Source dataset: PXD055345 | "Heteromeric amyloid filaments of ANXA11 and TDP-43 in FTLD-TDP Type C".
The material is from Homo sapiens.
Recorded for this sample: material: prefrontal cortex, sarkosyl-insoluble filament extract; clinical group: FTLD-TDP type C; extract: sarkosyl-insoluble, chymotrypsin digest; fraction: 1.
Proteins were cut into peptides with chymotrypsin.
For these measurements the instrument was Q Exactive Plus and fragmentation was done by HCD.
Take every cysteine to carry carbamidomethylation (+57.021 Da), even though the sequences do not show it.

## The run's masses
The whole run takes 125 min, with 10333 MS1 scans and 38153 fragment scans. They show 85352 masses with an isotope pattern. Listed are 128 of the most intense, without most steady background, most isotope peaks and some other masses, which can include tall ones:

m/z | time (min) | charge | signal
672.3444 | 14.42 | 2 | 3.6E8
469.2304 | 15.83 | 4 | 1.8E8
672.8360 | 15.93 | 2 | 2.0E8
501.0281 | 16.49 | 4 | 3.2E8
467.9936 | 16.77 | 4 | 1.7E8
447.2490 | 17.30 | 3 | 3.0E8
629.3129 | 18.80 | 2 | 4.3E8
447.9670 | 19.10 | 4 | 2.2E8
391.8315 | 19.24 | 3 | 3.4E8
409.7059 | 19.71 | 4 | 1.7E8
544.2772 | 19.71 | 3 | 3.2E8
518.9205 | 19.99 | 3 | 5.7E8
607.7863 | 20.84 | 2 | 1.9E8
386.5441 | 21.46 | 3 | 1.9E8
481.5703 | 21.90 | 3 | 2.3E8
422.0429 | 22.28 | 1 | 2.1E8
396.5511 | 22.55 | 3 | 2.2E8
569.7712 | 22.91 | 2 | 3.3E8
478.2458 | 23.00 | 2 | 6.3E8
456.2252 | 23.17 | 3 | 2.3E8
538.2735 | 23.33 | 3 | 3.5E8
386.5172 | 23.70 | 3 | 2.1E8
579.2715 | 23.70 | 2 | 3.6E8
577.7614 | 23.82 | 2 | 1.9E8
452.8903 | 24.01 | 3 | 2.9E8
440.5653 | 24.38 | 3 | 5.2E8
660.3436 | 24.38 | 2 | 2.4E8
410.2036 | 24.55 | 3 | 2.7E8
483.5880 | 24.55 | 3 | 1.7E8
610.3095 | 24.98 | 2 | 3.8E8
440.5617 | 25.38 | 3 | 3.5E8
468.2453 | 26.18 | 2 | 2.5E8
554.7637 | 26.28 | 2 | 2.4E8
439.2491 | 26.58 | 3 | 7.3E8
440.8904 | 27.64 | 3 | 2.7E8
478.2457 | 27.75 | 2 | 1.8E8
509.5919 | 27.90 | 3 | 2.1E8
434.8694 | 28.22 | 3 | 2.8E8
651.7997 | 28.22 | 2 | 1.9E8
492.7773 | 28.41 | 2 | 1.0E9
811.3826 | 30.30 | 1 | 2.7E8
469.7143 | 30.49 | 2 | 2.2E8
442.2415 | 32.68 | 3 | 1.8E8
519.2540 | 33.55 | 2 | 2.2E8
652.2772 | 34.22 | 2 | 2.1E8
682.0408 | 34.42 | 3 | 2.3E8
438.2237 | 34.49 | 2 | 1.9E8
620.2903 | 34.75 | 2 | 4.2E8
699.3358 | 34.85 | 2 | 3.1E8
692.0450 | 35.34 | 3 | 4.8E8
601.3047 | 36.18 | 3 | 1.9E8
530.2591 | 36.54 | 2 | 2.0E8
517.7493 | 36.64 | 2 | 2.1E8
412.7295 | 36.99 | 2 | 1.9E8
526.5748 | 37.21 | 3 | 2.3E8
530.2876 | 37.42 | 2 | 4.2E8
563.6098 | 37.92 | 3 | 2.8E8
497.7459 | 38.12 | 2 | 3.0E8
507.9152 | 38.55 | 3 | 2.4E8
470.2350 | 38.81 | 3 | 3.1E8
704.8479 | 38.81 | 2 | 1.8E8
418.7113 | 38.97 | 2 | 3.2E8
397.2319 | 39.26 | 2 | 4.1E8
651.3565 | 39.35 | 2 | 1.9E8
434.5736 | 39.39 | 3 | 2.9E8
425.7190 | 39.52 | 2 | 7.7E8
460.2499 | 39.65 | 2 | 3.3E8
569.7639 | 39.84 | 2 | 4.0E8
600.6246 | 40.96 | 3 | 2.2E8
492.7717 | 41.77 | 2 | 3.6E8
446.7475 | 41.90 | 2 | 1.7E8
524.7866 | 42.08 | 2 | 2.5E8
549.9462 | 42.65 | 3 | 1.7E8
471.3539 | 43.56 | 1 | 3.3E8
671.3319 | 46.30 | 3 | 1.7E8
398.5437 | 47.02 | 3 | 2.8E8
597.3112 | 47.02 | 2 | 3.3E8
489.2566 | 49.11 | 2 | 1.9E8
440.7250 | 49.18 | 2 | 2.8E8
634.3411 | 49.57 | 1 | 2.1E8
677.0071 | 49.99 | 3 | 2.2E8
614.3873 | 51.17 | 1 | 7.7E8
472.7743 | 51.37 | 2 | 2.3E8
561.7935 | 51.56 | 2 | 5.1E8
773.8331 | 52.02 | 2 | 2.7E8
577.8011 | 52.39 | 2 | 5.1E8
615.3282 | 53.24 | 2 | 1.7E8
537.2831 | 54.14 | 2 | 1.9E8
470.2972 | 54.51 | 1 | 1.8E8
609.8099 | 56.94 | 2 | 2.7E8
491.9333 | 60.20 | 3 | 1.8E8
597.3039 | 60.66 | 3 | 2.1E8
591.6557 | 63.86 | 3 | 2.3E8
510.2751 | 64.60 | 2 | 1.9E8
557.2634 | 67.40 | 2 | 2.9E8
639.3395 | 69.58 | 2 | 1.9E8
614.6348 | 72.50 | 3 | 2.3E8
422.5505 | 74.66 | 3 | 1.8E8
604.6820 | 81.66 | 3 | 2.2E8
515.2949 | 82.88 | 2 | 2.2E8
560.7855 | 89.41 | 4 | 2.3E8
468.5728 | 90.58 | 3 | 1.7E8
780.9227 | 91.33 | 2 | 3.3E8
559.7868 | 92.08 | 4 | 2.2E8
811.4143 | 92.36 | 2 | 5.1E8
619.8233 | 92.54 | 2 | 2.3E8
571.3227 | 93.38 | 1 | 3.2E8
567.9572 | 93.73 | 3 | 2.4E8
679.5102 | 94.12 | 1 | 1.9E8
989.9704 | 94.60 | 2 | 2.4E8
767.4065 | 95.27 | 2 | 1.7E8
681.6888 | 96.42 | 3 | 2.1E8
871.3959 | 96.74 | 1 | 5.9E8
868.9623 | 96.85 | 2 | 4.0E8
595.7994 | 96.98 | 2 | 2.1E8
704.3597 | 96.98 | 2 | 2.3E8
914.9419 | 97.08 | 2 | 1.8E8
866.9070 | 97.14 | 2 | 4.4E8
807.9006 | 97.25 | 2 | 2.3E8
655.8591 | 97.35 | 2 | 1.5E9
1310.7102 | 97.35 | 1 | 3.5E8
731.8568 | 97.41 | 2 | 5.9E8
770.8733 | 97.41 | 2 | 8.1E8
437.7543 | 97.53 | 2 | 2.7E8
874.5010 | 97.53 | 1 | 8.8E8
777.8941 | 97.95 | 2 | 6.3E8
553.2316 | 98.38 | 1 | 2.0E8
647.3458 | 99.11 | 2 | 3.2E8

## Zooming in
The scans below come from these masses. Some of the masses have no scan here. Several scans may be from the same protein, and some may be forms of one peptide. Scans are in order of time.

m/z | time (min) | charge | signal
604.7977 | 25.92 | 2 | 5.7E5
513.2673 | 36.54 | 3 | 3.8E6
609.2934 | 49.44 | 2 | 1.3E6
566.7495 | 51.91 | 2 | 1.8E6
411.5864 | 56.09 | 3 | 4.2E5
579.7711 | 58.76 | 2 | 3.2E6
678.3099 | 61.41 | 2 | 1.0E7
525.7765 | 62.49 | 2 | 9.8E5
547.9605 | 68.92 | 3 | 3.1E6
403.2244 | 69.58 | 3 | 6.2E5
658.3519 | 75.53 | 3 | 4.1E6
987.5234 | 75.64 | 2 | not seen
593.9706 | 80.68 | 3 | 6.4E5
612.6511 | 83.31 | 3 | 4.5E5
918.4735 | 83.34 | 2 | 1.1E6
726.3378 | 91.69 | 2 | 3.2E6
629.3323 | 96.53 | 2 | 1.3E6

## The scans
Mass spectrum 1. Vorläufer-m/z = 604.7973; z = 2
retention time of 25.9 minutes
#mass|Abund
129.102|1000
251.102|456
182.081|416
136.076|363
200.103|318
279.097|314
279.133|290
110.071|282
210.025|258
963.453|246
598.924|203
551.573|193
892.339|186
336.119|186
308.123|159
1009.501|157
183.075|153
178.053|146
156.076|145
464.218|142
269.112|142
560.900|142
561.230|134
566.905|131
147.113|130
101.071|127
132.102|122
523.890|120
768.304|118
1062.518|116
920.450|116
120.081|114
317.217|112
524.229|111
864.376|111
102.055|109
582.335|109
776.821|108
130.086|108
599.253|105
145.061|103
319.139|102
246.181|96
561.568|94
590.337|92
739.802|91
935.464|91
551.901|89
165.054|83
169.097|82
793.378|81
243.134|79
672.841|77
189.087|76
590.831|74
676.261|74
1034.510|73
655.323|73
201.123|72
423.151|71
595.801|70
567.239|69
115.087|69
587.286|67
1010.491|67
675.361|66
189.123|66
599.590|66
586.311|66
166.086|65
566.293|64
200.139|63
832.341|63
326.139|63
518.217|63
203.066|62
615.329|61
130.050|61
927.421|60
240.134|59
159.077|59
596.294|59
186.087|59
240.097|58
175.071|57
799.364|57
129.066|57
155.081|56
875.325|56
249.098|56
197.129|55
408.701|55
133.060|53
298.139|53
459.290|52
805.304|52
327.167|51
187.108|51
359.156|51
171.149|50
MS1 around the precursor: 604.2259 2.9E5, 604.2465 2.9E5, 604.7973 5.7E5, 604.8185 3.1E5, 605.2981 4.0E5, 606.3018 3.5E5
Annotation: {"y2": 189.123, "y3": 317.217, "y5": 459.290, "y7": 675.361, "y10": 1009.501, "b2": 200.103, "b2-NH3": 183.075, "b3-NH3": 240.097, "prec-H2O++": 595.801, "prec-NH3++": 596.294, "imm(Q)": 101.071, "imm(E)": 102.055, "imm(Y)": 136.076}
Top candidate: AQGNYSEAAKVA
Confidence in the match: 0.80

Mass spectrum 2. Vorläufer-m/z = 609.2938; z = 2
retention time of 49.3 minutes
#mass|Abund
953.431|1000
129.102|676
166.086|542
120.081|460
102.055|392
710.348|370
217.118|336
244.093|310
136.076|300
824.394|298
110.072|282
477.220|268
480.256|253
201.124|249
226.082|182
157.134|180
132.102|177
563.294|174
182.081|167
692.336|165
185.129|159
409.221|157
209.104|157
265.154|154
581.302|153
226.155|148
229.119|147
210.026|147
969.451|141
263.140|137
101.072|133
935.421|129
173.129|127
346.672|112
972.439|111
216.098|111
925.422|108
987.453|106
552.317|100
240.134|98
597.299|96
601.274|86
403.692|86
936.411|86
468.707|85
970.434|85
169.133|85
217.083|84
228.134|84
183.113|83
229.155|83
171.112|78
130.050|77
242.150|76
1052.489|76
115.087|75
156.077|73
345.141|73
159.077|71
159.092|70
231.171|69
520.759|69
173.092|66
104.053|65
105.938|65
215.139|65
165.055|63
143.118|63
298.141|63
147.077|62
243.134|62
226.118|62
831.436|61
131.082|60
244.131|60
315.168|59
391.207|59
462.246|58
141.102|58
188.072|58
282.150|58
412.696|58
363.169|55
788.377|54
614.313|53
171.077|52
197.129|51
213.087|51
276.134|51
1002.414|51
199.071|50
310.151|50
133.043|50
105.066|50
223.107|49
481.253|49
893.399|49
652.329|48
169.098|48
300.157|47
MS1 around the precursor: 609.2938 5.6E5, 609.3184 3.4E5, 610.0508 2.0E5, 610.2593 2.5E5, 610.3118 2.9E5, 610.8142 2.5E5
Annotation: {"y1": 166.086, "y2": 265.154, "b2": 209.104, "b3": 310.151, "b4": 409.221, "b5": 480.256, "b6": 581.302, "b7": 710.348, "b8": 824.394, "b8++": 412.696, "b9": 953.431, "b9++": 477.220, "b4-H2O": 391.207, "b5-H2O": 462.246, "b6-H2O": 563.294, "b6-H2O++": 282.150, "b7-H2O": 692.336, "b7-H2O++": 346.672, "b8-H2O++": 403.692, "b9-H2O": 935.421, "b9-NH3": 936.411, "b9-NH3++": 468.707, "internal TEN": 345.141, "imm(E)": 102.055, "imm(H)": 110.072, "imm(F)": 120.081}
Top candidate: HATVATENEVF
Confidence in the match: 0.99

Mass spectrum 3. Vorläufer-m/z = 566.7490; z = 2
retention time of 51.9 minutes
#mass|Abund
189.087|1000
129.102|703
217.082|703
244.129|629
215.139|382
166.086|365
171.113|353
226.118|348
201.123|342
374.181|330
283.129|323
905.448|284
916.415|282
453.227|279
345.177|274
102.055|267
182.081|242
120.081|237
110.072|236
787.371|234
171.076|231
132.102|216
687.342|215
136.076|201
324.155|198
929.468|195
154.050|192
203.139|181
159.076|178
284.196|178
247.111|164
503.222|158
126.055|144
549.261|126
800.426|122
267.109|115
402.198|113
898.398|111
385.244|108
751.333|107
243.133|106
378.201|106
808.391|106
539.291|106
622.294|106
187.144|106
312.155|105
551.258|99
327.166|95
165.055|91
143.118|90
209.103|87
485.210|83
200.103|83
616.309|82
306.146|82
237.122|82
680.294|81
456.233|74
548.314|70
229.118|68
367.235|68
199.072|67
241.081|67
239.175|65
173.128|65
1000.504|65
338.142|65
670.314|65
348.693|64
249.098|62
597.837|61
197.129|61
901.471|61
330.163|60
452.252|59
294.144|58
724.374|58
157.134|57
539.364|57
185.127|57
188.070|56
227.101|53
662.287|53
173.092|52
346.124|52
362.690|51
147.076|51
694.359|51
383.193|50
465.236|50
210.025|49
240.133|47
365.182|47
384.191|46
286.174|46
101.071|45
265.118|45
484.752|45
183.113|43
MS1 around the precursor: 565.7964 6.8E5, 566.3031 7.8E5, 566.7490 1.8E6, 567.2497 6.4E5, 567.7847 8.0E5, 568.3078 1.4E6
Annotation: {"y1": 166.086, "y2": 237.122, "y3": 374.181, "y4": 503.222, "y5": 616.309, "y7": 787.371, "y8": 916.415, "b2": 217.082, "b3": 346.124, "y4-H2O": 485.210, "y8-H2O": 898.398, "b2-H2O": 199.072, "a2": 189.087, "imm(E)": 102.055, "imm(H)": 110.072, "imm(F)": 120.081}
Top candidate: SEEGNIEHAF
Confidence in the match: 0.99

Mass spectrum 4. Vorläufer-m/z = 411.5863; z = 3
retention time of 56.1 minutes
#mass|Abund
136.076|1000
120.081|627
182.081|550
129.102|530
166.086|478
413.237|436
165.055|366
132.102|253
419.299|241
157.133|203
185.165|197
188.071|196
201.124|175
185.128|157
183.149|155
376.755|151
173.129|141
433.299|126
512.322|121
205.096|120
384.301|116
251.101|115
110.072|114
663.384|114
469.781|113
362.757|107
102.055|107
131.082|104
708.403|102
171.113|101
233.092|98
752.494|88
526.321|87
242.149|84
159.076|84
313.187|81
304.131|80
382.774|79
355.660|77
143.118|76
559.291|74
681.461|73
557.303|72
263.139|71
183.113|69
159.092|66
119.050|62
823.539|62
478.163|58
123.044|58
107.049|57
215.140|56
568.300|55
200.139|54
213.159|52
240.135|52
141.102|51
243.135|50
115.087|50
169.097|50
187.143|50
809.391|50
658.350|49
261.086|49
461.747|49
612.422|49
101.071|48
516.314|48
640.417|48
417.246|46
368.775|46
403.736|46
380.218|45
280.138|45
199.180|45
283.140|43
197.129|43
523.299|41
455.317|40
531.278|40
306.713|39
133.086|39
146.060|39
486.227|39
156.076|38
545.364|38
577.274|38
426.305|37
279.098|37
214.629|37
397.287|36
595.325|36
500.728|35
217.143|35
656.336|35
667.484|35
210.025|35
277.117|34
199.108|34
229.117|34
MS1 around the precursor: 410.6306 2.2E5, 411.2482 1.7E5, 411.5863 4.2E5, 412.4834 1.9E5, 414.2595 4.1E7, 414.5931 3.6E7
Annotation: {"y1": 182.081, "b2": 199.108, "b6": 681.461, "b7": 752.494, "b7++": 376.755, "b8++": 433.299, "y2-NH3": 279.098, "a2": 171.113, "imm(Y)": 136.076}
Top candidate: TPKKIIAIANY selected as M+1
Confidence in the match: 0.75

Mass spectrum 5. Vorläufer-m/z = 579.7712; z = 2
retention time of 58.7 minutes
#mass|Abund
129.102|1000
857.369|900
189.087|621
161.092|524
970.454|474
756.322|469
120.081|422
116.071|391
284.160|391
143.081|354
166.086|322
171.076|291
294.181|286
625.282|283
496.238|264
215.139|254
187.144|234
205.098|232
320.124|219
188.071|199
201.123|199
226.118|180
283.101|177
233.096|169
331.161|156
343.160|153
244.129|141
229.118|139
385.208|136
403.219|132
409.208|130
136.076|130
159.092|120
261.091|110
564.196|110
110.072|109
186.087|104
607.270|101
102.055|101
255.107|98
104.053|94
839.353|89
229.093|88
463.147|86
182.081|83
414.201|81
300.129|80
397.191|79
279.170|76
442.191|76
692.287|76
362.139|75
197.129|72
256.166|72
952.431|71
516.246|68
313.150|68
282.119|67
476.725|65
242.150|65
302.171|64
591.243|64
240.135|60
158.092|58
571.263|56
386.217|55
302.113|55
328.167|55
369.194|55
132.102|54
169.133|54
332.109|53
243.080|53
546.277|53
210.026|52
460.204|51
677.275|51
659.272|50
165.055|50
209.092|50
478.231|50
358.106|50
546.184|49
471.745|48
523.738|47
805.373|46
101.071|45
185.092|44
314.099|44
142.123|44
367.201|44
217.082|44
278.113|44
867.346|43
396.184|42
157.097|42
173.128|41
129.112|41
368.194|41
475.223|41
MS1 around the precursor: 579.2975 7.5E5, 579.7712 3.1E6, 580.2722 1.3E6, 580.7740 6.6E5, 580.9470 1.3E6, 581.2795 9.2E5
Annotation: {"y1": 166.086, "y2": 294.181, "y3": 409.208, "y4": 496.238, "y5": 625.282, "y6": 756.322, "y7": 857.369, "y8": 970.454, "b2": 189.087, "b3": 302.171, "b4": 403.219, "y4-H2O": 478.231, "y5-H2O": 607.270, "y7-H2O": 839.353, "y8-H2O++": 476.725, "b2-H2O": 171.076, "b3-H2O": 284.160, "b4-H2O": 385.208, "b5-H2O": 516.246, "a2": 161.092, "internal TL-CO": 187.144, "internal TL-H2O": 197.129, "internal TL": 215.139, "internal ES": 217.082, "internal TM": 233.096, "internal ME-H2O": 243.080, "internal DK": 244.129, "internal ME": 261.091, "internal SDK-H2O": 313.150, "internal ESD-H2O": 314.099, "internal SDK": 331.161, "internal ESD": 332.109, "internal TME": 362.139, "internal ESDK": 460.204, "internal MESD": 463.147, "internal LTME": 475.223, "imm(E)": 102.055, "imm(M)": 104.053, "imm(F)": 120.081}
Top candidate: STLTMESDKF
Confidence in the match: 0.99

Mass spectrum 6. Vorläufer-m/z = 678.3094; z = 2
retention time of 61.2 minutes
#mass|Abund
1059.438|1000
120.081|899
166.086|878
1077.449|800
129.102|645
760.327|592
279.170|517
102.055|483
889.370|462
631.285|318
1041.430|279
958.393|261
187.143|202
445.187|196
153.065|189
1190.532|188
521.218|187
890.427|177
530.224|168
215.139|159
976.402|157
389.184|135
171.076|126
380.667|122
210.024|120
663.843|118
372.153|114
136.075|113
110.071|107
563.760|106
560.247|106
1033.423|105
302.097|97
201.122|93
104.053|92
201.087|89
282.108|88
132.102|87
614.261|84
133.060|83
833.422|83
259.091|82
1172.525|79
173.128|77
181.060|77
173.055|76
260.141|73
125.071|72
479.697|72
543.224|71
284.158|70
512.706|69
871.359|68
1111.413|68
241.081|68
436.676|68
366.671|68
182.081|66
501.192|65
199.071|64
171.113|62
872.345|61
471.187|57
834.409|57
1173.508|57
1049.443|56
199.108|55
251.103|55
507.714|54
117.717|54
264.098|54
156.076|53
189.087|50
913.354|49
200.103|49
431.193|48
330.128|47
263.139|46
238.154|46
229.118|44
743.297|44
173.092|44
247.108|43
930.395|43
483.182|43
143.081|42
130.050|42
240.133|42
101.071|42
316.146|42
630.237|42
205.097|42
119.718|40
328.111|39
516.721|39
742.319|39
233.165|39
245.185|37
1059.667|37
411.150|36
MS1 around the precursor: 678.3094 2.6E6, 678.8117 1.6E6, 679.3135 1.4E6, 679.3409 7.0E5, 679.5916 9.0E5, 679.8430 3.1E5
Annotation: {"y1": 166.086, "y2": 279.170, "b2": 260.141, "b3": 389.184, "b5": 560.247, "b6": 631.285, "b6++": 316.146, "b7": 760.327, "b7++": 380.667, "b8": 889.370, "b8++": 445.187, "b9": 976.402, "b10": 1077.449, "b11": 1190.532, "b5-NH3": 543.224, "b6-NH3": 614.261, "b7-H2O": 742.319, "b7-NH3": 743.297, "b8-H2O": 871.359, "b8-NH3": 872.345, "b8-NH3++": 436.676, "b9-H2O": 958.393, "b9-H2O++": 479.697, "b10-H2O": 1059.438, "b10-H2O++": 530.224, "b11-H2O": 1172.525, "b11-NH3": 1173.508, "internal ST-H2O": 171.076, "internal AE-CO": 173.092, "internal TL-CO": 187.143, "internal ST": 189.087, "internal AE": 201.087, "internal TL": 215.139, "internal EE-H2O": 241.081, "internal EE": 259.091, "internal AEE": 330.128, "internal EGNA": 372.153, "imm(E)": 102.055, "imm(M)": 104.053, "imm(F)": 120.081}
Top candidate: KMEGNAEESTLF
Confidence in the match: 0.99

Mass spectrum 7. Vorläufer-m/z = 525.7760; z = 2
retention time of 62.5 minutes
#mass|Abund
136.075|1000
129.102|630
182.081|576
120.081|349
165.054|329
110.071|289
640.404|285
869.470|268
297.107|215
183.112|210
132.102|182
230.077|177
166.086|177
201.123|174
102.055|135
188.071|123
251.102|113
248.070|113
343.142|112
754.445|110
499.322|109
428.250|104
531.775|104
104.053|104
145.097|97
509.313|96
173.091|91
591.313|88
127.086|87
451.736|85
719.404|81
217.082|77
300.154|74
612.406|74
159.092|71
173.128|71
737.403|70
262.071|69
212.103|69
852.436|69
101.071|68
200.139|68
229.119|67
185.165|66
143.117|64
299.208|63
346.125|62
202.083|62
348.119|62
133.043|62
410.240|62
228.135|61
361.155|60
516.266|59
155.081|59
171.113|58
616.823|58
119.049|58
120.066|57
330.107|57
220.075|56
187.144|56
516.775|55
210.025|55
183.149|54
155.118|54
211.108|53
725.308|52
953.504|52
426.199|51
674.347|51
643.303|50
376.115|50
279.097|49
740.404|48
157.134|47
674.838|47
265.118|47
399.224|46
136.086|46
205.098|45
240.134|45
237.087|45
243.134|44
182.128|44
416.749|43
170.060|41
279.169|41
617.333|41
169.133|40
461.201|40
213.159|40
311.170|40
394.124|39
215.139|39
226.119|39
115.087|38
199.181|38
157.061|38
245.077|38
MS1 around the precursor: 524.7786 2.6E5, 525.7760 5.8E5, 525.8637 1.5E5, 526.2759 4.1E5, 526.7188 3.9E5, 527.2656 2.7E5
Annotation: {"y1": 182.081, "y2": 297.107, "b3": 299.208, "b4": 428.250, "b6": 640.404, "b7": 754.445, "b8": 869.470, "y2-H2O": 279.097, "y3-NH3": 394.124, "b4-H2O": 410.240, "b5-H2O": 509.313, "b8-NH3": 852.436, "a6": 612.406, "prec-H2O++": 516.775, "internal GLE": 300.154, "internal GLEV": 399.224, "imm(E)": 102.055, "imm(Y)": 136.075}
Top candidate: KGLEVINDY
Confidence in the match: 0.99

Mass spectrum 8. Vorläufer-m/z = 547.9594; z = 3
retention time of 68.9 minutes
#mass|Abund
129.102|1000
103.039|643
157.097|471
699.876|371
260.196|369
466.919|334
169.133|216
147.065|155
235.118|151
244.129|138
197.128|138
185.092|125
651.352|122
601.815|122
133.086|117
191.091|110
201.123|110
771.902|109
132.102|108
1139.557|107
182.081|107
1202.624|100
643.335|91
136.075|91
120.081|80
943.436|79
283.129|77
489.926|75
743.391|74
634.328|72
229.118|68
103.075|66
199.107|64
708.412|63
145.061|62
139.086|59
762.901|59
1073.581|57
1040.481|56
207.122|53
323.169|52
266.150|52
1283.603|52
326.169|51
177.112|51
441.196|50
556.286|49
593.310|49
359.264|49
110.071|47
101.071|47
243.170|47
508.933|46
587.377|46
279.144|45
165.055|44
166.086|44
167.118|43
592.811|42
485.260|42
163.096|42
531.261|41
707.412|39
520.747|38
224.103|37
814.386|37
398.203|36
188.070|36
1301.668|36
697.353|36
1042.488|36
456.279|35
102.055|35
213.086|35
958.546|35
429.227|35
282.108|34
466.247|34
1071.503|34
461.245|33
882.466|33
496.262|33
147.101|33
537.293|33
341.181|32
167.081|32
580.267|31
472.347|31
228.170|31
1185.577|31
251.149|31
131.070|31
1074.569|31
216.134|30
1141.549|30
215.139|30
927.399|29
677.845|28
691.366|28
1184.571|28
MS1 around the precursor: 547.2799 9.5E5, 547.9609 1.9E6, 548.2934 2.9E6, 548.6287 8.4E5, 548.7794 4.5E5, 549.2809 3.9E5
Annotation: {"y1": 132.102, "y2": 260.196, "y3": 359.264, "y4": 472.347, "y5": 587.377, "y8": 958.546, "y9": 1073.581, "y9++": 537.293, "y10": 1202.624, "y10++": 601.815, "y11++": 651.352, "y12++": 699.876, "y12+++": 466.919, "y13++": 743.391, "y14++": 771.902, "b2": 157.097, "b3": 244.129, "b4": 341.181, "b9": 927.399, "b12": 1283.603, "y2-NH3": 243.170, "y10-H2O++": 592.811, "y12-NH3++": 691.366, "y14-H2O++": 762.901, "b2-H2O": 139.086, "b4-H2O": 323.169, "a2": 129.102, "a3": 216.134, "internal GS": 145.061, "internal SP-H2O": 167.081, "internal PV-CO": 169.133, "internal SP": 185.092, "internal PV": 197.128, "internal VE-CO": 201.123, "internal VK": 228.170, "internal VE": 229.118, "internal PVE": 326.169, "internal PVED": 441.196, "internal KDLV": 456.279, "imm(E)": 102.055, "y10-H2O++ M+1": 593.310}
Top candidate: VGSPVEDNEKDLVKL
Confidence in the match: 0.99

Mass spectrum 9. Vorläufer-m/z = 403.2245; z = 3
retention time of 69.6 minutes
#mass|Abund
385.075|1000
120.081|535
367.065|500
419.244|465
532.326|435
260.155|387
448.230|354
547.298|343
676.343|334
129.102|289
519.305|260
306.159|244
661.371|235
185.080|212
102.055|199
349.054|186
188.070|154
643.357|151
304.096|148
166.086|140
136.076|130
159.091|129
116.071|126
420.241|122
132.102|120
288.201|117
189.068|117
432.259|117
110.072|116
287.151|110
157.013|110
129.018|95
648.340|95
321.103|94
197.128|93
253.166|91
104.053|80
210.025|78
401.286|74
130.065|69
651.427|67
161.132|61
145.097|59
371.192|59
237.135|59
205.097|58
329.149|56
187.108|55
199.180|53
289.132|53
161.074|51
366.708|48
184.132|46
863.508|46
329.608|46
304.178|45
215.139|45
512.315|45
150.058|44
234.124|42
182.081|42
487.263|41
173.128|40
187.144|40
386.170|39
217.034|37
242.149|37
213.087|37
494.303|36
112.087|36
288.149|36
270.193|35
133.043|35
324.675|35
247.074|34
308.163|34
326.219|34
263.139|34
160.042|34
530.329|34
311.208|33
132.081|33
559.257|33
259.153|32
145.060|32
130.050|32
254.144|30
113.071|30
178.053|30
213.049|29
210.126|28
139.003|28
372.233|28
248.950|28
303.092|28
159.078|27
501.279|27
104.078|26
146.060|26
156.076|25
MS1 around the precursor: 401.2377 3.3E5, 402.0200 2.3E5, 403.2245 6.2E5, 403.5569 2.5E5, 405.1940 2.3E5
Annotation: {"y1": 150.058, "y2": 306.159, "y3": 419.244, "y3++": 210.126, "y4": 532.326, "y5": 661.371, "b2": 304.178, "b4": 448.230, "b5": 547.298, "b6": 676.343, "y2-H2O": 288.149, "y2-NH3": 289.132, "y5-H2O": 643.357, "b2-NH3": 287.151, "a5": 519.305, "internal EIIR": 512.315, "imm(E)": 102.055, "imm(M)": 104.053, "imm(R-NH3)": 112.087, "imm(F)": 120.081}
Top candidate: FRSGVEIIRM
Confidence in the match: 0.99

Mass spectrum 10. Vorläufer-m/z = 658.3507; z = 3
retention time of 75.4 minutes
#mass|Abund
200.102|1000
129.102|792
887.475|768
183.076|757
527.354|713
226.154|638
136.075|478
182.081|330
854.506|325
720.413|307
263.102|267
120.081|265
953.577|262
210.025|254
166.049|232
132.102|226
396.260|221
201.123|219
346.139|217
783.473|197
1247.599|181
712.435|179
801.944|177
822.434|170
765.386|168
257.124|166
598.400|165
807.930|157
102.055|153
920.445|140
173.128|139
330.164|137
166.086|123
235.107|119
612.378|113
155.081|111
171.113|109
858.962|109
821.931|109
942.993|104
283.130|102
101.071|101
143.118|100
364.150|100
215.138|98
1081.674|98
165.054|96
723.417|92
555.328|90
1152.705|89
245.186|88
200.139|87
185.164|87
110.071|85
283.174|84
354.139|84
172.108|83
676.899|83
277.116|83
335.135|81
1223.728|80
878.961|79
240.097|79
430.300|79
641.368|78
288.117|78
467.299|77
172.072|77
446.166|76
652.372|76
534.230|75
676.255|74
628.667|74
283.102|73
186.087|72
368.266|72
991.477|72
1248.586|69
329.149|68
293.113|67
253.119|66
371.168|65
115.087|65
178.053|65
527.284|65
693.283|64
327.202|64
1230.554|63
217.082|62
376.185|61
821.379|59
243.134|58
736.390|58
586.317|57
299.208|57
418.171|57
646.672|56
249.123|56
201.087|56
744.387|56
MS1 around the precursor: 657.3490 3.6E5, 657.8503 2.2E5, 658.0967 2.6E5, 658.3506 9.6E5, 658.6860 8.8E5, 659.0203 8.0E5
Annotation: {"y1": 132.102, "y2": 245.186, "y4": 430.300, "y5": 527.354, "y7": 712.435, "y8": 783.473, "y9": 854.506, "y10": 953.577, "y11": 1081.674, "y12": 1152.705, "y13++": 612.378, "y14++": 676.899, "y15++": 720.413, "y16++": 801.944, "y17++": 858.962, "y18++": 887.475, "b2": 200.102, "b3": 257.124, "b4": 371.168, "b5": 534.230, "y18-NH3++": 878.961, "y19-NH3++": 942.993, "b2-NH3": 183.076, "b3-NH3": 240.097, "b4-NH3": 354.139, "a2": 172.108, "internal VA-CO": 143.118, "internal VA": 171.113, "internal GN": 172.072, "internal QG": 186.087, "internal AK": 200.139, "internal EA": 201.087, "internal SE": 217.082, "internal PK": 226.154, "internal PKG": 283.174, "internal SEA": 288.117, "internal AKV": 299.208, "internal GNY": 335.135, "internal PKGI": 396.260, "imm(Q)": 101.071, "imm(E)": 102.055, "imm(Y)": 136.075}
Top candidate: AQGNYSEAAKVAANAPKGIL
Confidence in the match: 0.99

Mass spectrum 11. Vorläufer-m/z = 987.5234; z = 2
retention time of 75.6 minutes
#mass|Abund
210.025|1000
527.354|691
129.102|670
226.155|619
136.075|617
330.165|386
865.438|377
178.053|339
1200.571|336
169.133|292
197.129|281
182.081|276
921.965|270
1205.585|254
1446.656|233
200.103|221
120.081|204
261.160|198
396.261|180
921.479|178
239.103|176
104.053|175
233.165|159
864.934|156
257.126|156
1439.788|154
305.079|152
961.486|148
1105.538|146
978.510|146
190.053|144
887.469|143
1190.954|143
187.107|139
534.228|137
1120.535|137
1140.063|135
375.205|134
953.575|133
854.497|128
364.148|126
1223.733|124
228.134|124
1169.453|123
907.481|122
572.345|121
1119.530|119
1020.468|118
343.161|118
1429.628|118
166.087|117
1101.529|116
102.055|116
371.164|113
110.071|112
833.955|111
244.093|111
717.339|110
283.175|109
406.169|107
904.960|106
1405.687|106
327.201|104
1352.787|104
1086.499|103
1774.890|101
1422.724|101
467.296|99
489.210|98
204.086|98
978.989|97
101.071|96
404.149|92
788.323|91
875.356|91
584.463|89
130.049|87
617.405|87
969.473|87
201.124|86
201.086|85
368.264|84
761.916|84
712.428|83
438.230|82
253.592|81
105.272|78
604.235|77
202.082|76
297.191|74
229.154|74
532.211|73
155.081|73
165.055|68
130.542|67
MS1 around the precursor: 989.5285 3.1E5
Annotation: {"y5": 527.354, "y7": 712.428, "y9": 854.497, "y10": 953.575, "y13": 1223.733, "y14": 1352.787, "y15": 1439.788, "y18++": 887.469, "b2": 200.103, "b3": 257.126, "b4": 371.164, "b5": 534.228, "b10": 1020.468, "b11": 1119.530, "b18++": 864.934, "b19++": 921.479, "b6-NH3": 604.235, "b9-NH3": 875.356, "b11-H2O": 1101.529, "prec-NH3++": 978.510, "internal PKG": 283.175, "internal APK": 297.191, "internal PKGI": 396.261, "imm(Q)": 101.071, "imm(E)": 102.055, "imm(Y)": 136.075, "b18++ M+1": 865.438, "b11 M+1": 1120.535}
Top candidate: AQGNYSEAAKVAANAPKGIL selected as M+1
Confidence in the match: 0.99

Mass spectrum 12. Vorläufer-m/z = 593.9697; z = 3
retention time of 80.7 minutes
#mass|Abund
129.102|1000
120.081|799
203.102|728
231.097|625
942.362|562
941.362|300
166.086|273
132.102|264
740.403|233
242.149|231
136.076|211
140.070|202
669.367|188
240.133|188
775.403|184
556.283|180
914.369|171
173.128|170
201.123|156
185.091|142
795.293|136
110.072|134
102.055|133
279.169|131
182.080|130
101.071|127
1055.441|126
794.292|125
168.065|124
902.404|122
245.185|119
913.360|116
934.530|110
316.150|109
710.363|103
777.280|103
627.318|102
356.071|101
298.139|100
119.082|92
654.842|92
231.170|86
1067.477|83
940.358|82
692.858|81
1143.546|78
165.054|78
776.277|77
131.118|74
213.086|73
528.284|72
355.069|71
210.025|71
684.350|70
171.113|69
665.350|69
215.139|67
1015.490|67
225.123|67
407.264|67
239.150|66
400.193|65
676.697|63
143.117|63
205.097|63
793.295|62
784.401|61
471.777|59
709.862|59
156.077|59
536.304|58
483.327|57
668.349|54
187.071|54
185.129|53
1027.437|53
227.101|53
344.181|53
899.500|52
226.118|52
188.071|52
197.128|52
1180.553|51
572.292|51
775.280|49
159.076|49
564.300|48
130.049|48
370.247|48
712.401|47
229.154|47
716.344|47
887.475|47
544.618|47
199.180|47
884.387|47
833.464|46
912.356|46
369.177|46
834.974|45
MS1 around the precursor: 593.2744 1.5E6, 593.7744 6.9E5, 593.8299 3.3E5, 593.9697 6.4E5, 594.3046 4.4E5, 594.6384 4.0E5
Annotation: {"y1": 166.086, "y2": 279.169, "y3": 407.264, "y4": 536.304, "y5": 665.350, "y9": 1067.477, "y10": 1180.553, "y11++": 654.842, "y13++": 775.403, "b2": 231.097, "b3": 344.181, "y12-H2O++": 709.862, "y12-NH3++": 710.363, "b2-H2O": 213.086, "a2": 203.102, "internal LQKL": 483.327, "imm(Q)": 101.071, "imm(E)": 102.055, "imm(F)": 120.081}
Top candidate: TELQKLGETDEEKLF
Confidence in the match: 0.99

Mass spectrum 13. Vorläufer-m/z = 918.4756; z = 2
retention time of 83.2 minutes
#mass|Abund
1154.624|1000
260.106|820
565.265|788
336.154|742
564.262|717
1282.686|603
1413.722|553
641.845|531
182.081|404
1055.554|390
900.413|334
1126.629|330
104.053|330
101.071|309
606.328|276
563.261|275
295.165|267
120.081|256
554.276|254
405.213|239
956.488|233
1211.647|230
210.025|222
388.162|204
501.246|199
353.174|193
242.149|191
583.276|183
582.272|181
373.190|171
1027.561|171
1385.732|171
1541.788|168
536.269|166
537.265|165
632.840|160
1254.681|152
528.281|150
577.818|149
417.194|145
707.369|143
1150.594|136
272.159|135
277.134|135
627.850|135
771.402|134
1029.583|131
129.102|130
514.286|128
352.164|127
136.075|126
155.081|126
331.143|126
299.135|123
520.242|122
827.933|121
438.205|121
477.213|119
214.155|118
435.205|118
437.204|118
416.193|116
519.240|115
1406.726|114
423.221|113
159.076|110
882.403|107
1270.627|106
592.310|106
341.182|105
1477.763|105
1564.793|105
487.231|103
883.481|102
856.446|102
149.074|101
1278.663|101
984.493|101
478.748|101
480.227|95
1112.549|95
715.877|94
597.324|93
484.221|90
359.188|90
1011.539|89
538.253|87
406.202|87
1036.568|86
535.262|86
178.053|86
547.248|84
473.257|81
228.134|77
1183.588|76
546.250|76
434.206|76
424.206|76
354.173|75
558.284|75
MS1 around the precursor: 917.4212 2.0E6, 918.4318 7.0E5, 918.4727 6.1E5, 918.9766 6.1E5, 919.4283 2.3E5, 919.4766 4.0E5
Annotation: {"y1": 182.081, "y2": 295.165, "y3": 423.221, "y9": 1036.568, "y10": 1150.594, "y11": 1278.663, "y12": 1406.726, "y13": 1477.763, "y14": 1564.793, "b2": 159.076, "b3": 272.159, "b4": 359.188, "b6": 558.284, "b9": 956.488, "b9++": 478.748, "b10": 1055.554, "b10++": 528.281, "b11": 1154.624, "b11++": 577.818, "b12": 1211.647, "b12++": 606.328, "b13": 1282.686, "b13++": 641.845, "b14": 1413.722, "b14++": 707.369, "b15": 1541.788, "b15++": 771.402, "b16++": 827.933, "y3-H2O": 405.213, "y3-NH3": 406.202, "b4-H2O": 341.182, "b12-H2O++": 597.324, "b13-H2O++": 632.840, "a10": 1027.561, "a11": 1126.629, "a13": 1254.681, "a14": 1385.732, "internal VGA": 228.134, "internal GAM": 260.106, "internal AMQ": 331.143, "internal MQL": 373.190, "internal GAMQ": 388.162, "imm(Q)": 101.071, "imm(M)": 104.053, "imm(Y)": 136.075}
Top candidate: TGISAQQNRVVGAMQLY
Confidence in the match: 0.99

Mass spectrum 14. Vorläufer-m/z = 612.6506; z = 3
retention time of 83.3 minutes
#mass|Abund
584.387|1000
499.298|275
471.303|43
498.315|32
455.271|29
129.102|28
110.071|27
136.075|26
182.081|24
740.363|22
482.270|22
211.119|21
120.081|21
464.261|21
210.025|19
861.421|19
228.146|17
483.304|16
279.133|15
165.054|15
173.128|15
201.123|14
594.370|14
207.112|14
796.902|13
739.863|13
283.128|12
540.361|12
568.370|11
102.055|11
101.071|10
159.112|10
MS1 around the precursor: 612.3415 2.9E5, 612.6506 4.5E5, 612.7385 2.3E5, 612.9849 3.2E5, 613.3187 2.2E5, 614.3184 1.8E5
Annotation: {"y1": 182.081, "imm(Q)": 101.071, "imm(Y)": 136.075}
Top candidate: TGISAQQNRVVGAMQLY
Confidence in the match: 0.60

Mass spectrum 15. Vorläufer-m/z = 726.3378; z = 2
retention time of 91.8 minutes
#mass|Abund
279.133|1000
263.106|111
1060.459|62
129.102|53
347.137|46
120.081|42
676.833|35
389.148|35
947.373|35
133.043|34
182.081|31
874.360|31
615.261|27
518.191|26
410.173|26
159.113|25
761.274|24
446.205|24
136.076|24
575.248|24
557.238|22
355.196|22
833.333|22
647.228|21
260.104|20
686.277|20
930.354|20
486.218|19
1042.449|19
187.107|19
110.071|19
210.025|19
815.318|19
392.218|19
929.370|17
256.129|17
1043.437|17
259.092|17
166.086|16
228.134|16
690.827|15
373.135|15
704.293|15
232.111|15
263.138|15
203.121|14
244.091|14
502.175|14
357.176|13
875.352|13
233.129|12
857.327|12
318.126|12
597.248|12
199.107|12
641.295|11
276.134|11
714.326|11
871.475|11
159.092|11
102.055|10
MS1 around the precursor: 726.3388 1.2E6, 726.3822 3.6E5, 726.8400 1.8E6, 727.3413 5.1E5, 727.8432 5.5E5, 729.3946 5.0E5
Annotation: {"y1": 182.081, "y2": 279.133, "y3": 392.218, "b2": 187.107, "b3": 347.137, "b4": 446.205, "b5": 575.248, "b6": 704.293, "b7": 833.333, "b8": 947.373, "b9": 1060.459, "b5-H2O": 557.238, "b6-H2O": 686.277, "b7-H2O": 815.318, "b8-H2O": 929.370, "b8-NH3": 930.354, "b9-H2O": 1042.449, "b9-NH3": 1043.437, "a2": 159.113, "internal NI": 228.134, "internal VC-CO": 232.111, "internal EN": 244.091, "internal EE": 259.092, "internal VC": 260.104, "internal ENI": 357.176, "internal EEN": 373.135, "internal CVE": 389.148, "internal EENI": 486.218, "internal EEEN": 502.175, "internal CVEE": 518.191, "imm(E)": 102.055, "imm(C(cam))": 133.043, "imm(Y)": 136.076}
Top candidate: SVCVEEENIIPY
Confidence in the match: 0.99

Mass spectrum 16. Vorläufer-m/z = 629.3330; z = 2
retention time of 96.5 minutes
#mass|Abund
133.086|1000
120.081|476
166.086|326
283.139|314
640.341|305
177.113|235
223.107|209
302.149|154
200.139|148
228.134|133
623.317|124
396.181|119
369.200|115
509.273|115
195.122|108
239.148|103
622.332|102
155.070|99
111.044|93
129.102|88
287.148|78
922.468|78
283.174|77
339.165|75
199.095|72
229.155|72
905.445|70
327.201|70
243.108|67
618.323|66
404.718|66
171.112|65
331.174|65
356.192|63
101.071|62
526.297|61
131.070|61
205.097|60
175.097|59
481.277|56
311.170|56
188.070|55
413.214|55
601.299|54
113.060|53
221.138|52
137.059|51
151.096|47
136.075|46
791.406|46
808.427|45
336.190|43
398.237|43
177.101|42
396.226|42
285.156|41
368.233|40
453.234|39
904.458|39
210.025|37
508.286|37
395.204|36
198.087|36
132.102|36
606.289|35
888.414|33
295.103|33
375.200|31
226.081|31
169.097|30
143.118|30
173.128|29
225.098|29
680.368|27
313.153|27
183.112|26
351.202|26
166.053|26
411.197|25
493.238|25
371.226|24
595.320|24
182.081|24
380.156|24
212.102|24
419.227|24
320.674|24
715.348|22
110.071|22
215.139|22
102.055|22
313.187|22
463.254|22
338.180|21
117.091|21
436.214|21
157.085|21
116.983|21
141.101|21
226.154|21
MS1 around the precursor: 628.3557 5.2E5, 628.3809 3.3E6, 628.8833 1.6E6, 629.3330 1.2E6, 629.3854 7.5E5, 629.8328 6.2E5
Annotation: {"y1": 166.086, "y2": 223.107, "y3": 336.190, "y6": 618.323, "b2": 243.108, "b3": 356.192, "b4": 413.214, "b5": 526.297, "b6": 640.341, "b8": 808.427, "b9": 922.468, "y2-H2O": 205.097, "y6-NH3": 601.299, "b2-H2O": 225.098, "b2-NH3": 226.081, "b3-H2O": 338.180, "b3-NH3": 339.165, "b4-H2O": 395.204, "b5-H2O": 508.286, "b5-NH3": 509.273, "b6-H2O": 622.332, "b6-NH3": 623.317, "b8-NH3": 791.406, "b9-H2O": 904.458, "b9-NH3": 905.445, "a1": 101.071, "internal NPA": 283.139, "internal NLG": 285.156, "internal INPA": 396.226, "internal NLGI": 398.237, "imm(F)": 120.081}
Top candidate: QNLGINPANIGF
Confidence in the match: 0.99

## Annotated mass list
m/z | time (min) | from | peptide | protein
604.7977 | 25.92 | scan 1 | AQGNYSEAAKVA (uncertain) | CLTC, if the peptide is right
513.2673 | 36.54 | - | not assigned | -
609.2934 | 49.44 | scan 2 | HATVATENEVF | IFI16
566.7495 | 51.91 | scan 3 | SEEGNIEHAF | STAMBP
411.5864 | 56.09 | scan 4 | TPKKIIAIANY selected as M+1 (uncertain) | IFI16, if the peptide is right
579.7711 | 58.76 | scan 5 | STLTMESDKF | CLTC (or a close relative)
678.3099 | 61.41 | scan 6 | KMEGNAEESTLF | CLTC
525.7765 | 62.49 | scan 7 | KGLEVINDY | IFI16 (or a close relative)
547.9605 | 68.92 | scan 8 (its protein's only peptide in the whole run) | VGSPVEDNEKDLVKL | PSMD4 (rests on one peptide)
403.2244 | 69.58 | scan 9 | FRSGVEIIRM | STAMBP
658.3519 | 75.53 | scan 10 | AQGNYSEAAKVAANAPKGIL | CLTC
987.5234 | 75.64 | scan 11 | AQGNYSEAAKVAANAPKGIL selected as M+1 | CLTC
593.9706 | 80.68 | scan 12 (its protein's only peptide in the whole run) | TELQKLGETDEEKLF | MRPS23 (rests on one peptide)
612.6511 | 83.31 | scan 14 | TGISAQQNRVVGAMQLY (uncertain) | CLTC, if the peptide is right
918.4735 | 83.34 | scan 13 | TGISAQQNRVVGAMQLY | CLTC
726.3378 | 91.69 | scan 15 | SVCVEEENIIPY | CLTC
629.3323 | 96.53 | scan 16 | QNLGINPANIGF | CLTC (or a close relative)

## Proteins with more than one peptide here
- Scans 2 and 7: 2 peptides of Gamma-interferon-inducible protein 16 (IFI16, Q16666). These scans cover residues 12-20 and 601-611 of its 785 residues. 1 of the peptides could also come from a close relative. Scan 4 may belong here too.
- Scans 3 and 9: 2 peptides of STAM-binding protein (STAMBP, O95630). These scans cover residues 37-46 and 51-60 of its 424 residues.
- Scans 5, 6, 10, 11, 13, 15 and 16: 6 peptides of Clathrin heavy chain 1 (CLTC, Q00610). These scans cover residues 16-37, 168-184, 205-216, 326-337 and 373-392 of its 1675 residues. 2 of the peptides could also come from a close relative. Scans 1 and 14 may belong here too.